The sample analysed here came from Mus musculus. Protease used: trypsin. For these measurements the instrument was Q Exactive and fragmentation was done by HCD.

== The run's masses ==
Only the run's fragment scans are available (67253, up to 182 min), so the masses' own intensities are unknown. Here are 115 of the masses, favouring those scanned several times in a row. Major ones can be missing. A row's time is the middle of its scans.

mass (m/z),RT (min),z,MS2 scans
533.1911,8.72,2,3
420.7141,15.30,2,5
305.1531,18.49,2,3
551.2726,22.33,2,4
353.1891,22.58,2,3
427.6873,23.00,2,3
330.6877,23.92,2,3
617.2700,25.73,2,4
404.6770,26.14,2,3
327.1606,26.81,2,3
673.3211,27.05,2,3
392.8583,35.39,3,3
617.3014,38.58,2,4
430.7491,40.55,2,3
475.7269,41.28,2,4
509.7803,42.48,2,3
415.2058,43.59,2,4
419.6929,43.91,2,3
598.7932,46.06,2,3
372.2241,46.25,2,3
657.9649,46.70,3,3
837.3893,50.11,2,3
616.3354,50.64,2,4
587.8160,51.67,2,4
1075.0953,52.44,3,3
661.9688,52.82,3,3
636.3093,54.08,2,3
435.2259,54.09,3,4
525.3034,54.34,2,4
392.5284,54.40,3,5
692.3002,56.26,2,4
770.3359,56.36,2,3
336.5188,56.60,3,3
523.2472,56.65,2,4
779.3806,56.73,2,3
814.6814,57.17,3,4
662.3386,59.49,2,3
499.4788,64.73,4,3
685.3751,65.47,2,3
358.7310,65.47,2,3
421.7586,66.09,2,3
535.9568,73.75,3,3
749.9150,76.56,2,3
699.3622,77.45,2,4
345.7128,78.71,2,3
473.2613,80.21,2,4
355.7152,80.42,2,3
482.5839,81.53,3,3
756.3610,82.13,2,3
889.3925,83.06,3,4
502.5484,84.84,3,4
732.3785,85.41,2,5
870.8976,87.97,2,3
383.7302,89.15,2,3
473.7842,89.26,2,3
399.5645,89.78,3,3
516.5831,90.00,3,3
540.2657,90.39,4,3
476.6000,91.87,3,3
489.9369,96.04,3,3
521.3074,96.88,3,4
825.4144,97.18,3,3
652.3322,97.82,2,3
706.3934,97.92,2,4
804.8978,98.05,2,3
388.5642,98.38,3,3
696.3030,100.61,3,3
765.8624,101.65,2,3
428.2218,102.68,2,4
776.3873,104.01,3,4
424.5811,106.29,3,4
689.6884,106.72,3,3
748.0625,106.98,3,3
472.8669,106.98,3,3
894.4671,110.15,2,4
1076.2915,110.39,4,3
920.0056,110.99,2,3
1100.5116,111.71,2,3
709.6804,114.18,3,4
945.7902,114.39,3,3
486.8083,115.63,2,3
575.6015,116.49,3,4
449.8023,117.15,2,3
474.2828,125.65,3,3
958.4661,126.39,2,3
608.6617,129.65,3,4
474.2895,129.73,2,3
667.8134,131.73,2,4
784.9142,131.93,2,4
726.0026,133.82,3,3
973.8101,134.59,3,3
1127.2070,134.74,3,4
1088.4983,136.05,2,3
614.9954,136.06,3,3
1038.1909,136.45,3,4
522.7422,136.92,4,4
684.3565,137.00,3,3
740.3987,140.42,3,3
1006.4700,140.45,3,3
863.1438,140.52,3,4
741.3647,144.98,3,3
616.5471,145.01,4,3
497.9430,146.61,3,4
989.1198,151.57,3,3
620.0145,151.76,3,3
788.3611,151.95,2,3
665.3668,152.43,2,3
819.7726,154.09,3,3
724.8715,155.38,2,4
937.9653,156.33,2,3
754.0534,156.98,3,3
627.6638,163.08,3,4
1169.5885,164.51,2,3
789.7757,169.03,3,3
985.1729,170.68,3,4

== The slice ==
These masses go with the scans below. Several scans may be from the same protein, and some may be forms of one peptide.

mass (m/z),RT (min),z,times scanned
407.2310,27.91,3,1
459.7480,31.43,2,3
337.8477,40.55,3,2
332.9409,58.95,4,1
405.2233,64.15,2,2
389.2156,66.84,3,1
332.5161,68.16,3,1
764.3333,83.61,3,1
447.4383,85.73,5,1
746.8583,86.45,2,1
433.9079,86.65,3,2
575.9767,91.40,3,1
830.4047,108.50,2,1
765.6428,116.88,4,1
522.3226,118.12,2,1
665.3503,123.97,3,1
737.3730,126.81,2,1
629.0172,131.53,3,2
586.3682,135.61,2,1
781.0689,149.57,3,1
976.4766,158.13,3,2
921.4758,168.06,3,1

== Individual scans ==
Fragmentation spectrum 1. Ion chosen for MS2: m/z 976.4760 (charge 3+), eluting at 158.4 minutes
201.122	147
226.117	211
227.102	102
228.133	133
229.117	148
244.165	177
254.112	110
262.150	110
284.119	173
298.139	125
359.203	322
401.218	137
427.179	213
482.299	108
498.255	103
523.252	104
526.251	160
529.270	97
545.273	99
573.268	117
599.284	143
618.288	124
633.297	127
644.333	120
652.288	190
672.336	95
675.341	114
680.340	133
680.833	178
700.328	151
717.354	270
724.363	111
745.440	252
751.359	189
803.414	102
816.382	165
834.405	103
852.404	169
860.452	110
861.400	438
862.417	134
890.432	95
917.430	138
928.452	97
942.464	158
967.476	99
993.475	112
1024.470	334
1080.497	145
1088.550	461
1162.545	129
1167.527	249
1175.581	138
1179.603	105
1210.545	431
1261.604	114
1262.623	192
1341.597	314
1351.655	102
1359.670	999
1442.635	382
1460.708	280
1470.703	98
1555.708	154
Match: ALGDNFVPQPAEEVTPSSPMDAWILSR
P(correct): 0.90
Source protein: Valine--tRNA ligase, mitochondrial (Vars2, Q3U2A8)
Annotated peaks: 262.150: y2 | 298.139: PAE internal | 427.179: PAEE internal | 523.252: PQPAE internal | 526.251: PAEEV internal | 618.288: b6 | 652.288: PQPAEE internal | 680.340: y12(2+) | 700.328: b7-NH3 | 717.354: b7 | 745.440: y6 | 860.452: y7 | 942.464: b9 | 993.475: y18(2+) | 1088.550: y9 | 1175.581: y10 | 1262.623: y11 | 1359.670: y12 | 1460.708: y13

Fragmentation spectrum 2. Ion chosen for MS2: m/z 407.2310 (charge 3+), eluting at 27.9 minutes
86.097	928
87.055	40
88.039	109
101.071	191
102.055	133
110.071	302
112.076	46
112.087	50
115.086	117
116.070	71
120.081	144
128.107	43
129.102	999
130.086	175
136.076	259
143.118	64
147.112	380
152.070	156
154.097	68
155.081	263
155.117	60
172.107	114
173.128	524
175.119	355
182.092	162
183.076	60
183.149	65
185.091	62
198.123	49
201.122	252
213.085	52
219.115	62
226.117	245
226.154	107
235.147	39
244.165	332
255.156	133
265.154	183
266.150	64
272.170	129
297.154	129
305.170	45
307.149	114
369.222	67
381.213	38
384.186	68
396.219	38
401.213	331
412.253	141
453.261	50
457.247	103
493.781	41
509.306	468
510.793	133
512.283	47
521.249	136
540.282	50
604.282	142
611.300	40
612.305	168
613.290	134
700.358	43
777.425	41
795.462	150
Match: QAPQASKPPAPK
P(correct): 0.99
Source protein: Oxidation resistance protein 1 (Oxr1, Q4KMM3)
Annotated peaks: 101.071: a1 | 129.102: y1-H2O | 130.086: y1-NH3 | 147.112: y1 | 172.107: a2 | 182.092: b2-H2O | 183.076: b2-NH3 | 226.154: y2-H2O | 244.165: y2 | 255.156: y5(2+) | 266.150: PPA internal | 297.154: b3 | 384.186: PQAS internal | 412.253: y4 | 453.261: y9-H2O(2+) | 509.306: y5 | 510.793: y10(2+) | 512.283: PQASK internal | 795.462: y8

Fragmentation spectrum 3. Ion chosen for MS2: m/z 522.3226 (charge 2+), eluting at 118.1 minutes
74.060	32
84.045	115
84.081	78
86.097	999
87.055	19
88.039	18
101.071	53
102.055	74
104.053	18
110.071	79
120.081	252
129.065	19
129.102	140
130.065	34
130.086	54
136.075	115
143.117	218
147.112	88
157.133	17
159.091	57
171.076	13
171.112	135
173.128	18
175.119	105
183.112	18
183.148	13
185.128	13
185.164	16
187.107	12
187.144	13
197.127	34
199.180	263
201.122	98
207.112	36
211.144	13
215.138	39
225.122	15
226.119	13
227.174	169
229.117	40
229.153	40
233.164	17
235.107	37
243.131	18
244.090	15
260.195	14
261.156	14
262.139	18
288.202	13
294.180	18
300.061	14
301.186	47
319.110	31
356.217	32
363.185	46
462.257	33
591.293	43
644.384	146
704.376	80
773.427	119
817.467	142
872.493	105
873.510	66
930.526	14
Match: LLLLEVTDK
P(correct): 0.70
Not ruled out: ILLISEDLK [0.30]
The fragments do not clearly separate these candidates.
Source protein: KICSTOR complex protein SZT2 (Szt2, A2A9C3), if the peptide is right
Annotated peaks for the leading candidate: 74.060: imm(T) | 84.045: imm(E-H2O) | 84.081: imm(K-NH3) | 86.097: imm(L/I) | 88.039: imm(D) | 102.055: imm(E) | 129.102: y1-H2O | 130.086: y1-NH3 | 147.112: y1 | 173.128: VT-CO internal | 183.112: VT-H2O internal | 199.180: a2 | 201.122: VT internal | 215.138: LE-CO internal | 225.122: LE-H2O internal | 227.174: b2 | 229.117: EV internal | 243.131: LE internal | 262.139: y2 | 356.217: LLE internal | 363.185: y3 | 462.257: y4 | 591.293: y5 | 704.376: y6 | 817.467: y7

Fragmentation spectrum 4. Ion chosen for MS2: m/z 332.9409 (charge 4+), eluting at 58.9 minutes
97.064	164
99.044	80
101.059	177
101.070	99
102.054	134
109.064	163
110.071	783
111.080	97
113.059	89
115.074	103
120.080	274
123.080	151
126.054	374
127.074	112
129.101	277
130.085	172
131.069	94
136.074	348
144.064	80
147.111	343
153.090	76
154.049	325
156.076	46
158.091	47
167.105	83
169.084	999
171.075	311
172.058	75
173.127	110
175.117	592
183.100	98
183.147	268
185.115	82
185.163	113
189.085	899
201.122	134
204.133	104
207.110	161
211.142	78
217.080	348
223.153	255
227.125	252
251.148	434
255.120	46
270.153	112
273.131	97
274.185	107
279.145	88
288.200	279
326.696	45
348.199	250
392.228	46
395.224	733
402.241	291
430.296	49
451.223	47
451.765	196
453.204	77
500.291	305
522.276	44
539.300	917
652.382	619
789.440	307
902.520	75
Match: ISEPLHIHQVR
P(correct): 0.99
Source protein: Acyl-coenzyme A thioesterase 9, mitochondrial (Acot9, Q9R0X4)
Annotated peaks: 101.070: imm(Q) | 102.054: imm(E) | 110.071: imm(H) | 158.091: y1-NH3 | 173.127: a2 | 175.117: y1 | 201.122: b2 | 270.153: y4(2+) | 274.185: y2 | 326.696: y5(2+) | 348.199: PLH internal | 395.224: y6(2+) | 402.241: y3 | 451.765: y7(2+) | 500.291: y8(2+) | 522.276: y4-NH3 | 539.300: y4 | 652.382: y5 | 789.440: y6 | 902.520: y7

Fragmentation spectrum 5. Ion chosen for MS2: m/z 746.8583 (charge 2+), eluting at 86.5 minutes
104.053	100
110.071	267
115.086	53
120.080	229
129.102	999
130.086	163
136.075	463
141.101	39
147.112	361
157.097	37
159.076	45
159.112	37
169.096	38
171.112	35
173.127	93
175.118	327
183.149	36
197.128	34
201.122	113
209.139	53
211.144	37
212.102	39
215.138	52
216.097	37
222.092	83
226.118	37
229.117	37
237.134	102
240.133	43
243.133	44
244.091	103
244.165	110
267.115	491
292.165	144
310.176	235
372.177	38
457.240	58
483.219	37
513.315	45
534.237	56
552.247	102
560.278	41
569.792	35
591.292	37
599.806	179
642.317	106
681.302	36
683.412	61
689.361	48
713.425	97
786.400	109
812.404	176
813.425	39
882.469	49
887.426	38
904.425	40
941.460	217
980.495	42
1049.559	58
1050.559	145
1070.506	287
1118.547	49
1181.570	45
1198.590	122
Match: MYKEEGLNAFYK
P(correct): 0.99
Source protein: Solute carrier family 25 member 3 (Slc25a3, Q8VEM8)
Annotated peaks: 104.053: imm(M) | 120.080: imm(F) | 129.102: y1-H2O | 130.086: y1-NH3 | 136.075: imm(Y) | 147.112: y1 | 171.112: GL internal | 267.115: a2 | 292.165: y2-H2O | 310.176: y2 | 457.240: y3 | 483.219: b8(2+) | 534.237: b4-H2O | 552.247: b4 | 591.292: y10-NH3(2+) | 599.806: y10(2+) | 642.317: y5 | 681.302: b5 | 941.460: y8 | 1070.506: y9 | 1181.570: y10-NH3 | 1198.590: y10

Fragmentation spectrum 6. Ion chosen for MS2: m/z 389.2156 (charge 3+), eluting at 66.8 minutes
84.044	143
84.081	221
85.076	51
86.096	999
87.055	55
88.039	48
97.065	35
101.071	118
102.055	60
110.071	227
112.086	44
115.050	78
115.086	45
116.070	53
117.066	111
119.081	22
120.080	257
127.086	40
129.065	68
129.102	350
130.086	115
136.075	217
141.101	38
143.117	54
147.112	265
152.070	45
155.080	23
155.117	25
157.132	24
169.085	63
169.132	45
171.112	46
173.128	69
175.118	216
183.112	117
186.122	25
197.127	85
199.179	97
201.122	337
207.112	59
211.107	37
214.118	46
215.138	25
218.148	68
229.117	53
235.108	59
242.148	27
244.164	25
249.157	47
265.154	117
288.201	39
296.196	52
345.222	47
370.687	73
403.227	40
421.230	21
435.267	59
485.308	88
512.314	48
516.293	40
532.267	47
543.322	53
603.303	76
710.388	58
Match: QIALHAELDR
P(correct): 0.99
Source protein: DCC-interacting protein 13-alpha (Appl1, Q8K3H0)
Annotated peaks: 84.044: imm(E-H2O) | 86.096: imm(L/I) | 88.039: imm(D) | 101.071: a1 | 102.055: imm(E) | 110.071: imm(H) | 112.086: imm(R-NH3) | 175.118: y1 | 242.148: b2 | 370.687: y6(2+) | 403.227: y3 | 435.267: IALH internal | 532.267: y4 | 603.303: y5

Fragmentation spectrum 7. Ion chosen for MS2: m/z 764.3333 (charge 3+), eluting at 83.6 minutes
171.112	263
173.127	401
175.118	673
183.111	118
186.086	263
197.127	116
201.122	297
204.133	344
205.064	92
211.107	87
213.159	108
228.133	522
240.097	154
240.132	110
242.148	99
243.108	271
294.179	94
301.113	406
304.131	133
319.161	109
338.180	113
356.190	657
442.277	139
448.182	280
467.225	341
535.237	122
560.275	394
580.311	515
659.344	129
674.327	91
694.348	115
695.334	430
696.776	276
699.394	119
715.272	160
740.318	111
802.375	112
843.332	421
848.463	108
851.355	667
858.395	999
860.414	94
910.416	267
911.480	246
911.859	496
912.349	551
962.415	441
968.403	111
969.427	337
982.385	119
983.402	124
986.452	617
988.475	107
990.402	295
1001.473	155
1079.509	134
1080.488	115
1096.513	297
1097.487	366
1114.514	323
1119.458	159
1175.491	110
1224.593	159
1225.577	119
Match: INQISLDDSGEHMGVC(+57.02)SEDGK
P(correct): 0.99
Source protein: Vacuolar protein sorting-associated protein 41 homolog (Vps41, Q5KU39)
Annotated peaks: 204.133: y2 | 211.107: b2-NH3 | 228.133: b2 | 319.161: y3 | 338.180: b3-H2O | 356.190: b3 | 535.237: y5 | 696.776: y13(2+) | 740.318: b14-H2O(2+) | 851.355: y8 | 911.859: y17(2+) | 968.403: y18(2+) | 982.385: y9 | 1119.458: y10
Likely interfering peptide: TVHDM(+15.99)DQFGQQQYDIYER, 3+, precursor 763.67. Ions: 175.118: y1 | 201.122: b2 | 467.225: y3 | 695.334: y5 | 715.272: b6 | 843.332: b7 | 858.395: y6 | 986.452: y7 | 1114.514: y8

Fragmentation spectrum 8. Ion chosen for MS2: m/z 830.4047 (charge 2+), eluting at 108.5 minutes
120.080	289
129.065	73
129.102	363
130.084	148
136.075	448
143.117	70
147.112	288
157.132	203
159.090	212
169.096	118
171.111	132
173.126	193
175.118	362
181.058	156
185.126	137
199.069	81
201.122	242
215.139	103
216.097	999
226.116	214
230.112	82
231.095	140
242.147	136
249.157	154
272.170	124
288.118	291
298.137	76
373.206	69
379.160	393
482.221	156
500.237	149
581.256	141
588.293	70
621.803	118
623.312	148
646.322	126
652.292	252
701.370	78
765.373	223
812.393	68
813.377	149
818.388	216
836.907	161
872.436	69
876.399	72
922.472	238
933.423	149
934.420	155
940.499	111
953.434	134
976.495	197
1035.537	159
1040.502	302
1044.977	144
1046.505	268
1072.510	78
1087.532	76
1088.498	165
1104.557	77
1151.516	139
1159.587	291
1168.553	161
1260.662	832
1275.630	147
Match: SQYLQFQLADM(+15.99)ATK
P(correct): 0.99
Source protein: Isobutyryl-CoA dehydrogenase, mitochondrial (Acad8, Q9D7B6)
Annotated peaks: 120.080: imm(F) | 129.102: y1-H2O | 130.084: y1-NH3 | 136.075: imm(Y) | 147.112: y1 | 199.069: b2-NH3 | 216.097: b2 | 379.160: b3 | 581.256: y5 | 588.293: y6-CH4SO | 652.292: y6 | 765.373: y7 | 876.399: y8-NH3 | 1040.502: y9 | 1104.557: y10-CH4SO | 1168.553: y10
Likely interfering peptide: TEGIPQIYLAANSGAR, 2+, precursor 830.94. Ions: 175.118: y1 | 231.095: b2 | 288.118: b3 | 646.322: y7 | 922.472: y9 | 1260.662: y12

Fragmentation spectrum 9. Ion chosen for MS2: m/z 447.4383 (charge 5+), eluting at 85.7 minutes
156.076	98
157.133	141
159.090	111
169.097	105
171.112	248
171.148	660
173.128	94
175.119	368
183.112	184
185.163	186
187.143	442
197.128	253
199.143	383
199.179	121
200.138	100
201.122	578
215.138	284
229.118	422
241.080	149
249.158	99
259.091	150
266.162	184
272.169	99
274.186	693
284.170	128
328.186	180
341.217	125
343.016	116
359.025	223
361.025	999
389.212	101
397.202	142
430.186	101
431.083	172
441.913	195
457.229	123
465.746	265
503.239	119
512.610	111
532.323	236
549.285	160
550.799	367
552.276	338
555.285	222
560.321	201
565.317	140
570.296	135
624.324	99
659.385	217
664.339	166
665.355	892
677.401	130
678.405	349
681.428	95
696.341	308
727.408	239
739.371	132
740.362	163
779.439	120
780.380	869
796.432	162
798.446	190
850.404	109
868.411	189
Match: VVEELEDRPELQHVYLHK
P(correct): 0.90
Source protein: Vacuolar protein sorting-associated protein 41 homolog (Vps41, Q5KU39)
Annotated peaks: 171.148: a2 | 199.143: b2 | 266.162: y2-H2O | 284.170: y2 | 328.186: b3 | 457.229: b4 | 555.285: y13(3+) | 560.321: y4 | 659.385: y5 | 796.432: y6

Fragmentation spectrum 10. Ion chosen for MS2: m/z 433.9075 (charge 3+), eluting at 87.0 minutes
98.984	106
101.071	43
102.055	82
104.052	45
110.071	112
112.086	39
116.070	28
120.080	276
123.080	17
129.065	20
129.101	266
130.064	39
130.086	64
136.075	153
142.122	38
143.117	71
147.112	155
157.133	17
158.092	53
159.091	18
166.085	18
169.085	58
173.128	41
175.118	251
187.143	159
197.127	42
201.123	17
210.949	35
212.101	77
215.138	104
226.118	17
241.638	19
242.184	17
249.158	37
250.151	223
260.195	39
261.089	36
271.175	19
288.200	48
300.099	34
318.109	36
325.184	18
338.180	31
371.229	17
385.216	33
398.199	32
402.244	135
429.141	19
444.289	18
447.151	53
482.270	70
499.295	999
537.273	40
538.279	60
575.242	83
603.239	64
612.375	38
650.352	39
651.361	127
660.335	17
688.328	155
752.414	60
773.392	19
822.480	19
Match: IKEGMEIPNLR
P(correct): 0.99
Source protein: Vacuolar protein sorting-associated protein 41 homolog (Vps41, Q5KU39)
Annotated peaks: 102.055: imm(E) | 104.052: imm(M) | 112.086: imm(R-NH3) | 158.092: y1-NH3 | 175.118: y1 | 212.101: PN internal | 241.638: y4-NH3(2+) | 242.184: b2 | 250.151: y4(2+) | 261.089: ME internal | 271.175: y2-NH3 | 288.200: y2 | 300.099: EGM-H2O internal | 318.109: EGM internal | 325.184: IPN internal | 371.229: b3 | 385.216: y3-NH3 | 402.244: y3 | 447.151: EGME internal | 482.270: y4-NH3 | 499.295: y4 | 612.375: y5 | 650.352: precursor(2+) | 660.335: a6 | 688.328: b6

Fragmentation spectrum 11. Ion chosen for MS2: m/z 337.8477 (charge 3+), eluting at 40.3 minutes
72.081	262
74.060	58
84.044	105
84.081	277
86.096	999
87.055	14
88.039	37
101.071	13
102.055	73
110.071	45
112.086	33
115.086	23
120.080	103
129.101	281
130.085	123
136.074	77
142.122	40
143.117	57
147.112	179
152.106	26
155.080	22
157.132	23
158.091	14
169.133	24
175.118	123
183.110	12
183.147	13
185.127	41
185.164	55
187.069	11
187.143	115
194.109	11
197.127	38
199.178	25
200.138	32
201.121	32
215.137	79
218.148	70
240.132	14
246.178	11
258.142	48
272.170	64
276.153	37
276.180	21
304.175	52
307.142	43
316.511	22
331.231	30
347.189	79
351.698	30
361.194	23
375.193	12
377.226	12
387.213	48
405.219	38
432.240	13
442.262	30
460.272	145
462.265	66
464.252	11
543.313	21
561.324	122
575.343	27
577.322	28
Match: RFTM(+15.99)ELAK
P(correct): 0.99
Source protein: Glutamate dehydrogenase 1, mitochondrial (Glud1, P26443)
Annotated peaks: 74.060: y1(2+) | 84.044: imm(E-H2O) | 84.081: imm(K-NH3) | 86.096: imm(L/I) | 102.055: imm(E) | 112.086: imm(R-NH3) | 120.080: imm(F) | 129.101: y1-H2O | 130.085: y1-NH3 | 147.112: y1 | 157.132: LA-CO internal | 185.127: LA internal | 194.109: b3-H2O(2+) | 200.138: y2-H2O | 201.121: y2-NH3 | 218.148: y2 | 276.180: a2 | 304.175: b2 | 316.511: precursor-CH4SO(3+) | 331.231: y3 | 377.226: a3 | 387.213: b3-H2O | 405.219: b3 | 442.262: y4-H2O | 460.272: y4 | 543.313: y5-CH4SO

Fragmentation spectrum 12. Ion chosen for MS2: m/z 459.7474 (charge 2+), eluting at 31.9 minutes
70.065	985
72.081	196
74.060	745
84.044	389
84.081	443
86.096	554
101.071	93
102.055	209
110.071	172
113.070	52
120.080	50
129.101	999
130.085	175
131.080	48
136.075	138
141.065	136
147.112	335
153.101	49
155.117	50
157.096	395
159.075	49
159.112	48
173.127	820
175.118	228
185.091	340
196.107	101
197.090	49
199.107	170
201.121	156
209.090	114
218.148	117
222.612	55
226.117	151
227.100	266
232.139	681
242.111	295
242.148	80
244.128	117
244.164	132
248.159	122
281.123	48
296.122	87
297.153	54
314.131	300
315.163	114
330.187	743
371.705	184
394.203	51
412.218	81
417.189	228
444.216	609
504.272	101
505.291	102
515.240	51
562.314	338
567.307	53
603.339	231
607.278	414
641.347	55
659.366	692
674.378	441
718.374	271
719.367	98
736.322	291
Match: TVNEAKEK
P(correct): 0.70
Not ruled out: LSNAEKEK [0.10]
The fragments do not clearly separate these candidates.
Source protein: Suppressor of cytokine signaling 2 (Socs2, O35717), if the peptide is right
Annotated peaks for the leading candidate: 72.081: imm(V) | 74.060: a1 | 84.044: imm(E-H2O) | 84.081: imm(K-NH3) | 102.055: imm(E) | 129.101: y1-H2O | 130.085: y1-NH3 | 147.112: y1 | 173.127: a2 | 201.121: b2 | 297.153: b3-H2O | 315.163: b3 | 515.240: b5 | 718.374: y6
Likely interfering peptide: SPEYPDGR, 2+, precursor 460.71. Ions: 175.118: y1 | 185.091: b2 | 232.139: y2 | 314.131: b3 | 444.216: y4 | 607.278: y5 | 736.322: y6

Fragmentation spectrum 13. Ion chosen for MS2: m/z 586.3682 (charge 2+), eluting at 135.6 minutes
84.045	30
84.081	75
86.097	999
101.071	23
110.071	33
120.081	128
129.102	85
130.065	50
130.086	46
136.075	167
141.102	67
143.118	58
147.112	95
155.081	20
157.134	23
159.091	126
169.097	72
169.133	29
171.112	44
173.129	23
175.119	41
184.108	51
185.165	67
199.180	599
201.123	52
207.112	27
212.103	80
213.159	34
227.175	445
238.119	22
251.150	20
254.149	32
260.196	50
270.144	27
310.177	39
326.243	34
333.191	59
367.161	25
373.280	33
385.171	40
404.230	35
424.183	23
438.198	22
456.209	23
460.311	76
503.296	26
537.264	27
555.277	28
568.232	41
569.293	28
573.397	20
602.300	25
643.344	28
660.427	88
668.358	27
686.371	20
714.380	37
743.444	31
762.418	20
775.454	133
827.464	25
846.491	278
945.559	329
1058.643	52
Match: ILVADSLSLLK
P(correct): 0.99
Source protein: Vacuolar protein sorting-associated protein 41 homolog (Vps41, Q5KU39)
Annotated peaks: 84.081: imm(K-NH3) | 86.097: imm(L/I) | 129.102: y1-H2O | 130.086: y1-NH3 | 143.118: VA-CO internal | 147.112: y1 | 171.112: VA internal | 173.129: SL-CO internal | 185.165: LV-CO internal | 199.180: a2 | 201.123: SL internal | 213.159: LV internal | 227.175: b2 | 260.196: y2 | 326.243: b3 | 373.280: y3 | 460.311: y4 | 573.397: y5 | 660.427: y6 | 775.454: y7 | 846.491: y8 | 945.559: y9 | 1058.643: y10

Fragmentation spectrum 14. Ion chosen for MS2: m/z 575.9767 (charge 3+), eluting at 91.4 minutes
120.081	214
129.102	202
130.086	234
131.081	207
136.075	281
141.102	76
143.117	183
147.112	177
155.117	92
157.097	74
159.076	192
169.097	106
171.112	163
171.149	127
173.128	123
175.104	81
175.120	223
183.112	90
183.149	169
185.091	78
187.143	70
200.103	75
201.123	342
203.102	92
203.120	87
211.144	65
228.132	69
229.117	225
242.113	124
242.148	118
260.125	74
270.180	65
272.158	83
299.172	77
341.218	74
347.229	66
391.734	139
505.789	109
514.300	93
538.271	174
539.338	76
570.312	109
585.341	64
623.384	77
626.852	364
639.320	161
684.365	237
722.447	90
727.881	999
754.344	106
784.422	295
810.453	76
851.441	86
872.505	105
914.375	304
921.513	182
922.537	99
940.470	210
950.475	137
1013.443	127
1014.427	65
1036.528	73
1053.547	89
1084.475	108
Match: SAISDIEVESRPLPGR
P(correct): 0.99
Source protein: Valine--tRNA ligase, mitochondrial (Vars2, Q3U2A8)
Annotated peaks: 131.081: a2 | 159.076: b2 | 175.120: y1 | 272.158: b3 | 391.734: y7(2+) | 505.789: y9(2+) | 570.312: y10(2+) | 626.852: y11(2+) | 684.365: y12(2+) | 727.881: y13(2+) | 784.422: y14(2+)

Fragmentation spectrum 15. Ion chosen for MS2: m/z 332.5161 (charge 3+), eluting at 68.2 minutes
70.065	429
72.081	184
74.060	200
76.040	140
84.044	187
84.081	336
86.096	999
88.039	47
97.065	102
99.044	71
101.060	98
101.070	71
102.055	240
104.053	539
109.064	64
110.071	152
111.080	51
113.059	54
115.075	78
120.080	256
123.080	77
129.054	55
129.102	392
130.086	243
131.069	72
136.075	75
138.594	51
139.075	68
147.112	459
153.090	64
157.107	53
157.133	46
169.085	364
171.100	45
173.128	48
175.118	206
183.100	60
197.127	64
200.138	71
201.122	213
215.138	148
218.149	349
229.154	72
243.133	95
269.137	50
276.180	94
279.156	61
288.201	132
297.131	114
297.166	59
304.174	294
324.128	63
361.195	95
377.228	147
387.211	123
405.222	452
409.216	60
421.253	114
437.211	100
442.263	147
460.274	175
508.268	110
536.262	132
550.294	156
Against scan 11, this peptide measures about 15.99 Da lighter. Recurring here: scan 11's b2, b3, y1, y1(2+), y2 and y4.
Match: RFTMELAK
P(correct): 0.99
Source protein: Glutamate dehydrogenase 1, mitochondrial (Glud1, P26443)
Annotated peaks: 74.060: y1(2+) | 84.044: imm(E-H2O) | 84.081: imm(K-NH3) | 86.096: imm(L/I) | 102.055: imm(E) | 104.053: imm(M) | 120.080: imm(F) | 129.102: y1-H2O | 130.086: y1-NH3 | 147.112: y1 | 200.138: y2-H2O | 201.122: y2-NH3 | 215.138: EL-CO internal | 218.149: y2 | 243.133: EL internal | 276.180: a2 | 304.174: b2 | 377.228: a3 | 387.211: b3-H2O | 405.222: b3 | 442.263: y4-H2O | 460.274: y4 | 508.268: a4 | 536.262: b4

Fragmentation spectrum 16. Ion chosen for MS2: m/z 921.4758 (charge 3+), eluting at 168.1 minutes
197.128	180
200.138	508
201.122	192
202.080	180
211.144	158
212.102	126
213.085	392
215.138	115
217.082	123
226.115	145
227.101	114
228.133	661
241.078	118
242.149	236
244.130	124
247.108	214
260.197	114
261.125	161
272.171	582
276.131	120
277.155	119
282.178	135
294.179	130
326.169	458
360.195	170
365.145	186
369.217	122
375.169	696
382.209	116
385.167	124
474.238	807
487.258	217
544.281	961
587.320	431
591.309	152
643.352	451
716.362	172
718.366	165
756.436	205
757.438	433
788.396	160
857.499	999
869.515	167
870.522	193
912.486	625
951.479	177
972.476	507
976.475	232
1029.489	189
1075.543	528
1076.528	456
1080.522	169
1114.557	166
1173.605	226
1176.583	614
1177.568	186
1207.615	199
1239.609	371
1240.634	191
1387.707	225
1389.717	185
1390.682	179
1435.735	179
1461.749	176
Match: NIM(+15.99)VIPDLYLNAGGVTVSYFEW(+3.99)LK
P(correct): 0.35
Source protein: Glutamate dehydrogenase 1, mitochondrial (Glud1, P26443), if the peptide is right
Annotated peaks: 200.138: a2 | 228.133: b2 | 260.197: y2 | 326.169: IPD internal | 360.195: IM(+15.99)V internal | 375.169: b3 | 474.238: b4 | 587.320: b5 | 716.362: PDLYLN internal | 912.486: b8 | 976.475: y7 | 1075.543: b9 | 1176.583: y9 | 1389.717: y12

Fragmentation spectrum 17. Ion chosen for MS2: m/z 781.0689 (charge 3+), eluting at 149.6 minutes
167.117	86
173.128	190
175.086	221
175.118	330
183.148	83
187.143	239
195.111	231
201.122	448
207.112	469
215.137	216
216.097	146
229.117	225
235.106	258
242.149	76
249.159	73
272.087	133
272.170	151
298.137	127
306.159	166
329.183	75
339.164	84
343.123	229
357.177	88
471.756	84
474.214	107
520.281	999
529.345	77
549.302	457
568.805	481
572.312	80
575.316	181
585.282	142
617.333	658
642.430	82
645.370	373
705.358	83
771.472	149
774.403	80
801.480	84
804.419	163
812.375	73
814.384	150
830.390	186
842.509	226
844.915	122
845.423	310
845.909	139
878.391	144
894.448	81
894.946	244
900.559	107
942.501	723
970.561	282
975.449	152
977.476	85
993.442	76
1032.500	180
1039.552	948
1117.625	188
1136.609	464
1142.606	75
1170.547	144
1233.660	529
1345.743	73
Match: unidentified

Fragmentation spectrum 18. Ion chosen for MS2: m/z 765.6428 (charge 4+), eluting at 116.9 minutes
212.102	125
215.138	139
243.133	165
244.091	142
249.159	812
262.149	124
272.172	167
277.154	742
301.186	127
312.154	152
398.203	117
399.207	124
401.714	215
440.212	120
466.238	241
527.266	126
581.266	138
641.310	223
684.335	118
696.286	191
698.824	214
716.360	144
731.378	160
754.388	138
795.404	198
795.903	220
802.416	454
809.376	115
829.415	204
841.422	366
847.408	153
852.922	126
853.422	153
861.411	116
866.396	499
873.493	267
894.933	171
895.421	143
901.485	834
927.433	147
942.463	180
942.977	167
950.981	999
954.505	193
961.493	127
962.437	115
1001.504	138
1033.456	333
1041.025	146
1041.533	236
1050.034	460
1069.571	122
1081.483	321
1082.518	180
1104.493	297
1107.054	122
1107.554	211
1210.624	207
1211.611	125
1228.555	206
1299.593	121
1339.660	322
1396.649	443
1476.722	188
Match: LYLEGTGINPTPVDLHEQQLSLNQHSR
P(correct): 0.99
Source protein: NAD kinase 2, mitochondrial (Nadk2, Q8C5H8)
Annotated peaks: 212.102: NP internal | 215.138: LE-CO internal | 243.133: LE internal | 249.159: a2 | 262.149: y2 | 277.154: b2 | 312.154: y5-H2O(2+) | 399.207: y3 | 527.266: y4 | 641.310: y5 | 716.360: b7-H2O | 754.388: y6 | 795.404: y13(2+) | 795.903: y13(2+)+i | 841.422: y7 | 852.922: y14(2+) | 853.422: y14(2+)+i | 942.463: y16-NH3(2+) | 950.981: y16(2+) | 954.505: y8 | 961.493: b9 | 1001.504: y17(2+) | 1041.025: y18-H2O(2+) | 1041.533: y18-H2O(2+)+i | 1050.034: y18(2+) | 1107.054: y19(2+) | 1107.554: y19(2+)+i | 1210.624: y10 | 1339.660: y11 | 1476.722: y12

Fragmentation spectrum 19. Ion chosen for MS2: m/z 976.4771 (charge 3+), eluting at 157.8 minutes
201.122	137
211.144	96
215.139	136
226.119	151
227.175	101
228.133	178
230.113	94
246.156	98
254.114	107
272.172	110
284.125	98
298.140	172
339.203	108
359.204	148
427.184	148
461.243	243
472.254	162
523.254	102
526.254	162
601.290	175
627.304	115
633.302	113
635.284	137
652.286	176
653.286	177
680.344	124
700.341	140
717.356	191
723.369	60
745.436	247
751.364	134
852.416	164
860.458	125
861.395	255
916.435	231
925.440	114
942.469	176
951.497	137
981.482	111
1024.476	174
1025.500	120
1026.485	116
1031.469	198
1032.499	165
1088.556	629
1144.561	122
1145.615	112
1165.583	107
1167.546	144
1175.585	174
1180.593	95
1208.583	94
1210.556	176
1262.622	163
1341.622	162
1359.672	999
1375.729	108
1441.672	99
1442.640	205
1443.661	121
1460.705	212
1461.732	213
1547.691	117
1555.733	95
The same precursor as scan 1. Shared peaks include that scan's y6, y7, y9, y10, y11, y12, y12(2+) and y13.
Match: ALGDNFVPQPAEEVTPSSPMDAWILSR
P(correct): 0.90
Source protein: Valine--tRNA ligase, mitochondrial (Vars2, Q3U2A8)
Annotated peaks: 298.140: PAE internal | 427.184: PAEE internal | 472.254: FVPQ internal | 523.254: PQPAE internal | 526.254: PAEEV internal | 680.344: y12(2+) | 717.356: b7 | 745.436: y6 | 860.458: y7 | 925.440: b9-NH3 | 942.469: b9 | 1088.556: y9 | 1175.585: y10 | 1262.622: y11 | 1359.672: y12 | 1460.705: y13

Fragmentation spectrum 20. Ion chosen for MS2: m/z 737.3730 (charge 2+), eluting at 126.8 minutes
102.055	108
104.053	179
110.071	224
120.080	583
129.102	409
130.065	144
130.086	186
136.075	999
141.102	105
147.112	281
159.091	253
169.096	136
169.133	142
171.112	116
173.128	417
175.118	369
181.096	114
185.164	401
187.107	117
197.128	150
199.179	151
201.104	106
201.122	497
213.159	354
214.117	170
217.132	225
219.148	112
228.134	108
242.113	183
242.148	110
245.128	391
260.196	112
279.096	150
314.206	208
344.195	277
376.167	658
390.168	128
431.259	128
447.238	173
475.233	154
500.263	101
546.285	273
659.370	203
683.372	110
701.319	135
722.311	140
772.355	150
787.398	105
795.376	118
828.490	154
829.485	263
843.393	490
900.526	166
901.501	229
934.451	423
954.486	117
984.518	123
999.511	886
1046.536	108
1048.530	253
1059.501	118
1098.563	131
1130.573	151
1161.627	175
Match: MPFVPTNYYTLK
P(correct): 0.90
Source protein: Aminomethyltransferase, mitochondrial (Amt, Q8CFA2)
Annotated peaks: 104.053: imm(M) | 120.080: imm(F) | 129.102: y1-H2O | 130.086: y1-NH3 | 136.075: imm(Y) | 147.112: y1 | 201.104: a2 | 260.196: y2 | 344.195: PFV internal | 376.167: b3 | 447.238: a4 | 475.233: b4 | 500.263: y8(2+) | 999.511: y8

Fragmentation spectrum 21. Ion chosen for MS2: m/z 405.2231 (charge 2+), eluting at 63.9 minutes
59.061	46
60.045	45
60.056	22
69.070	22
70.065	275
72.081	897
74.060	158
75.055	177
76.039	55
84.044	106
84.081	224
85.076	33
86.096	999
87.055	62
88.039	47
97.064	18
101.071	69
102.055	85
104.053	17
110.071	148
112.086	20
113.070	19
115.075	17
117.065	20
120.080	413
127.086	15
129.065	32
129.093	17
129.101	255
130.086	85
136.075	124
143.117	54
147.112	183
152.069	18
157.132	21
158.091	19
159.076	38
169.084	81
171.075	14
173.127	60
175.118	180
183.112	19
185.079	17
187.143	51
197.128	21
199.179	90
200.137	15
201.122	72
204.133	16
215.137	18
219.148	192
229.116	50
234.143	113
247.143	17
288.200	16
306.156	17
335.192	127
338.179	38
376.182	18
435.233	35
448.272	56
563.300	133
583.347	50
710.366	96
Match: VFDITSK
P(correct): 0.99
Source protein: Vacuolar protein sorting-associated protein 41 homolog (Vps41, Q5KU39)
Annotated peaks: 60.045: imm(S) | 72.081: imm(V) | 74.060: imm(T) | 84.081: imm(K-NH3) | 86.096: imm(L/I) | 88.039: imm(D) | 120.080: imm(F) | 129.101: y1-H2O | 130.086: y1-NH3 | 147.112: y1 | 187.143: IT-CO internal | 197.128: IT-H2O internal | 201.122: DI-CO internal | 215.137: IT internal | 219.148: a2 | 229.116: DI internal | 234.143: y2 | 247.143: b2 | 335.192: y3 | 376.182: FDI internal | 448.272: y4 | 563.300: y5 | 710.366: y6

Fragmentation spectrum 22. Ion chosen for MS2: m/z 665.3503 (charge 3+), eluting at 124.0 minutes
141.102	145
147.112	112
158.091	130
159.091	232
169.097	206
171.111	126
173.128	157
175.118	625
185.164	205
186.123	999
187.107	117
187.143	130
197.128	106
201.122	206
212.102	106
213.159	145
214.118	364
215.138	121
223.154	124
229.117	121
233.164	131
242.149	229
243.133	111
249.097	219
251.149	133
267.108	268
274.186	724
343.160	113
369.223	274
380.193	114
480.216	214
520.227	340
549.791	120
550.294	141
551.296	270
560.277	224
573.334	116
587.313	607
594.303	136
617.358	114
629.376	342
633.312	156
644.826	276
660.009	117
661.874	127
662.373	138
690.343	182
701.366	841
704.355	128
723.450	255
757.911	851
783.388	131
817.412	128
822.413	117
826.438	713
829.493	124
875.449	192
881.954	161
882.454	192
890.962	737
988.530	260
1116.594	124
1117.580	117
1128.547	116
Match: NVEHIIDSLRDEGIEVR
P(correct): 0.99
Source protein: NAD kinase 2, mitochondrial (Nadk2, Q8C5H8)
Annotated peaks: 158.091: y1-NH3 | 171.111: GI internal | 173.128: SL-CO internal | 175.118: y1 | 186.123: a2 | 201.122: SL internal | 214.118: b2 | 215.138: IE-CO internal | 223.154: HI-CO internal | 229.117: VE internal | 243.133: IE internal | 249.097: EH-H2O internal | 251.149: HI internal | 267.108: EH internal | 274.186: y2 | 343.160: b3 | 380.193: EHI internal | 480.216: b4 | 551.296: y14(3+) | 573.334: y5 | 587.313: y10(2+) | 644.826: y11(2+) | 701.366: y12(2+) | 757.911: y13(2+) | 826.438: y14(2+) | 881.954: y15-H2O(2+) | 882.454: y15-NH3(2+) | 890.962: y15(2+)

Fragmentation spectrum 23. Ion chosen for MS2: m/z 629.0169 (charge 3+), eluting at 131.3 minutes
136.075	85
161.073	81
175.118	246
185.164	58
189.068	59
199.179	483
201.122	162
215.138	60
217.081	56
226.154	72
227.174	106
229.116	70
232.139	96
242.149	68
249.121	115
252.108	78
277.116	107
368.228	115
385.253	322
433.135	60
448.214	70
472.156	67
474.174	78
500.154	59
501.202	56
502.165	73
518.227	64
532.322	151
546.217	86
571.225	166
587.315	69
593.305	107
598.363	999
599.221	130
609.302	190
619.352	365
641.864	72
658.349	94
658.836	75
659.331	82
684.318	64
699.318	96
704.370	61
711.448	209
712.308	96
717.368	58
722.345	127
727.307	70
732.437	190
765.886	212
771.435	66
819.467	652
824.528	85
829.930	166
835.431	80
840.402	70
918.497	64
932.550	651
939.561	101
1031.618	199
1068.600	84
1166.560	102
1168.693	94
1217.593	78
Match: IIKPC(+47.98)NHVLSLSFPIR
P(correct): 0.85
Source protein: Glutamate dehydrogenase 1, mitochondrial (Glud1, P26443)
Annotated peaks: 175.118: y1 | 199.179: a2 | 201.122: LS internal | 226.154: KP internal | 227.174: b2 | 252.108: NH internal | 368.228: y3-NH3 | 385.253: y3 | 500.154: PC(+47.98)NH internal | 502.165: C(+47.98)NHV internal | 532.322: y4 | 599.221: PC(+47.98)NHV internal | 619.352: y5 | 641.864: y11(2+) | 712.308: PC(+47.98)NHVL internal | 732.437: y6 | 765.886: y13(2+) | 819.467: y7 | 829.930: y14(2+) | 932.550: y8 | 1031.618: y9

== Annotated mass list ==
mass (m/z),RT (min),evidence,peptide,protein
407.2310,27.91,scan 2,QAPQASKPPAPK,Oxr1
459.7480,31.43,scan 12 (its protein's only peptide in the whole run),TVNEAKEK (uncertain),"Socs2, if the peptide is right (rests on one peptide)"
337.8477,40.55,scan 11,RFTM(+15.99)ELAK,Glud1
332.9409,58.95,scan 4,ISEPLHIHQVR,Acot9
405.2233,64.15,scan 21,VFDITSK,Vps41
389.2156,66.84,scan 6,QIALHAELDR,Appl1
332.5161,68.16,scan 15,RFTMELAK,Glud1
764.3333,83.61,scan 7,INQISLDDSGEHMGVC(+57.02)SEDGK,Vps41
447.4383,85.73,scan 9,VVEELEDRPELQHVYLHK,Vps41
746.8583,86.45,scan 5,MYKEEGLNAFYK,Slc25a3
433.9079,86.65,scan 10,IKEGMEIPNLR,Vps41
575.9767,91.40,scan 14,SAISDIEVESRPLPGR,Vars2
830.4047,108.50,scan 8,SQYLQFQLADM(+15.99)ATK,Acad8
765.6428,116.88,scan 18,LYLEGTGINPTPVDLHEQQLSLNQHSR,Nadk2
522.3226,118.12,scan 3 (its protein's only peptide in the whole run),LLLLEVTDK (uncertain),"Szt2, if the peptide is right (rests on one peptide)"
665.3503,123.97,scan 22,NVEHIIDSLRDEGIEVR,Nadk2
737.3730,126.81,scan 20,MPFVPTNYYTLK,Amt
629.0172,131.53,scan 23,IIKPC(+47.98)NHVLSLSFPIR,Glud1
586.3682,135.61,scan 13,ILVADSLSLLK,Vps41
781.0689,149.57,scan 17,no label,-
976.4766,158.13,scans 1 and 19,ALGDNFVPQPAEEVTPSSPMDAWILSR,Vars2
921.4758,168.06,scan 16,NIM(+15.99)VIPDLYLNAGGVTVSYFEW(+3.99)LK (only a guess),"Glud1, if the peptide is right"

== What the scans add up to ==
- Scans 1, 14 and 19: 2 peptides of Valine--tRNA ligase, mitochondrial (Vars2, Q3U2A8). These scans cover residues 285-300 and 760-786 of its 1060 residues.
- Scans 7, 9, 10, 13 and 21: 5 peptides of Vacuolar protein sorting-associated protein 41 homolog (Vps41, Q5KU39). These scans cover residues 86-106, 193-199, 582-599, 729-739 and 762-772 of its 853 residues.
- Scans 11, 15 and 23: 2 peptides of Glutamate dehydrogenase 1, mitochondrial (Glud1, P26443). These scans cover residues 108-123 and 204-211 of its 558 residues. Scan 16 may belong here too.
- Scans 18 and 22: 2 peptides of NAD kinase 2, mitochondrial (Nadk2, Q8C5H8). These scans cover residues 109-125 and 212-238 of its 452 residues.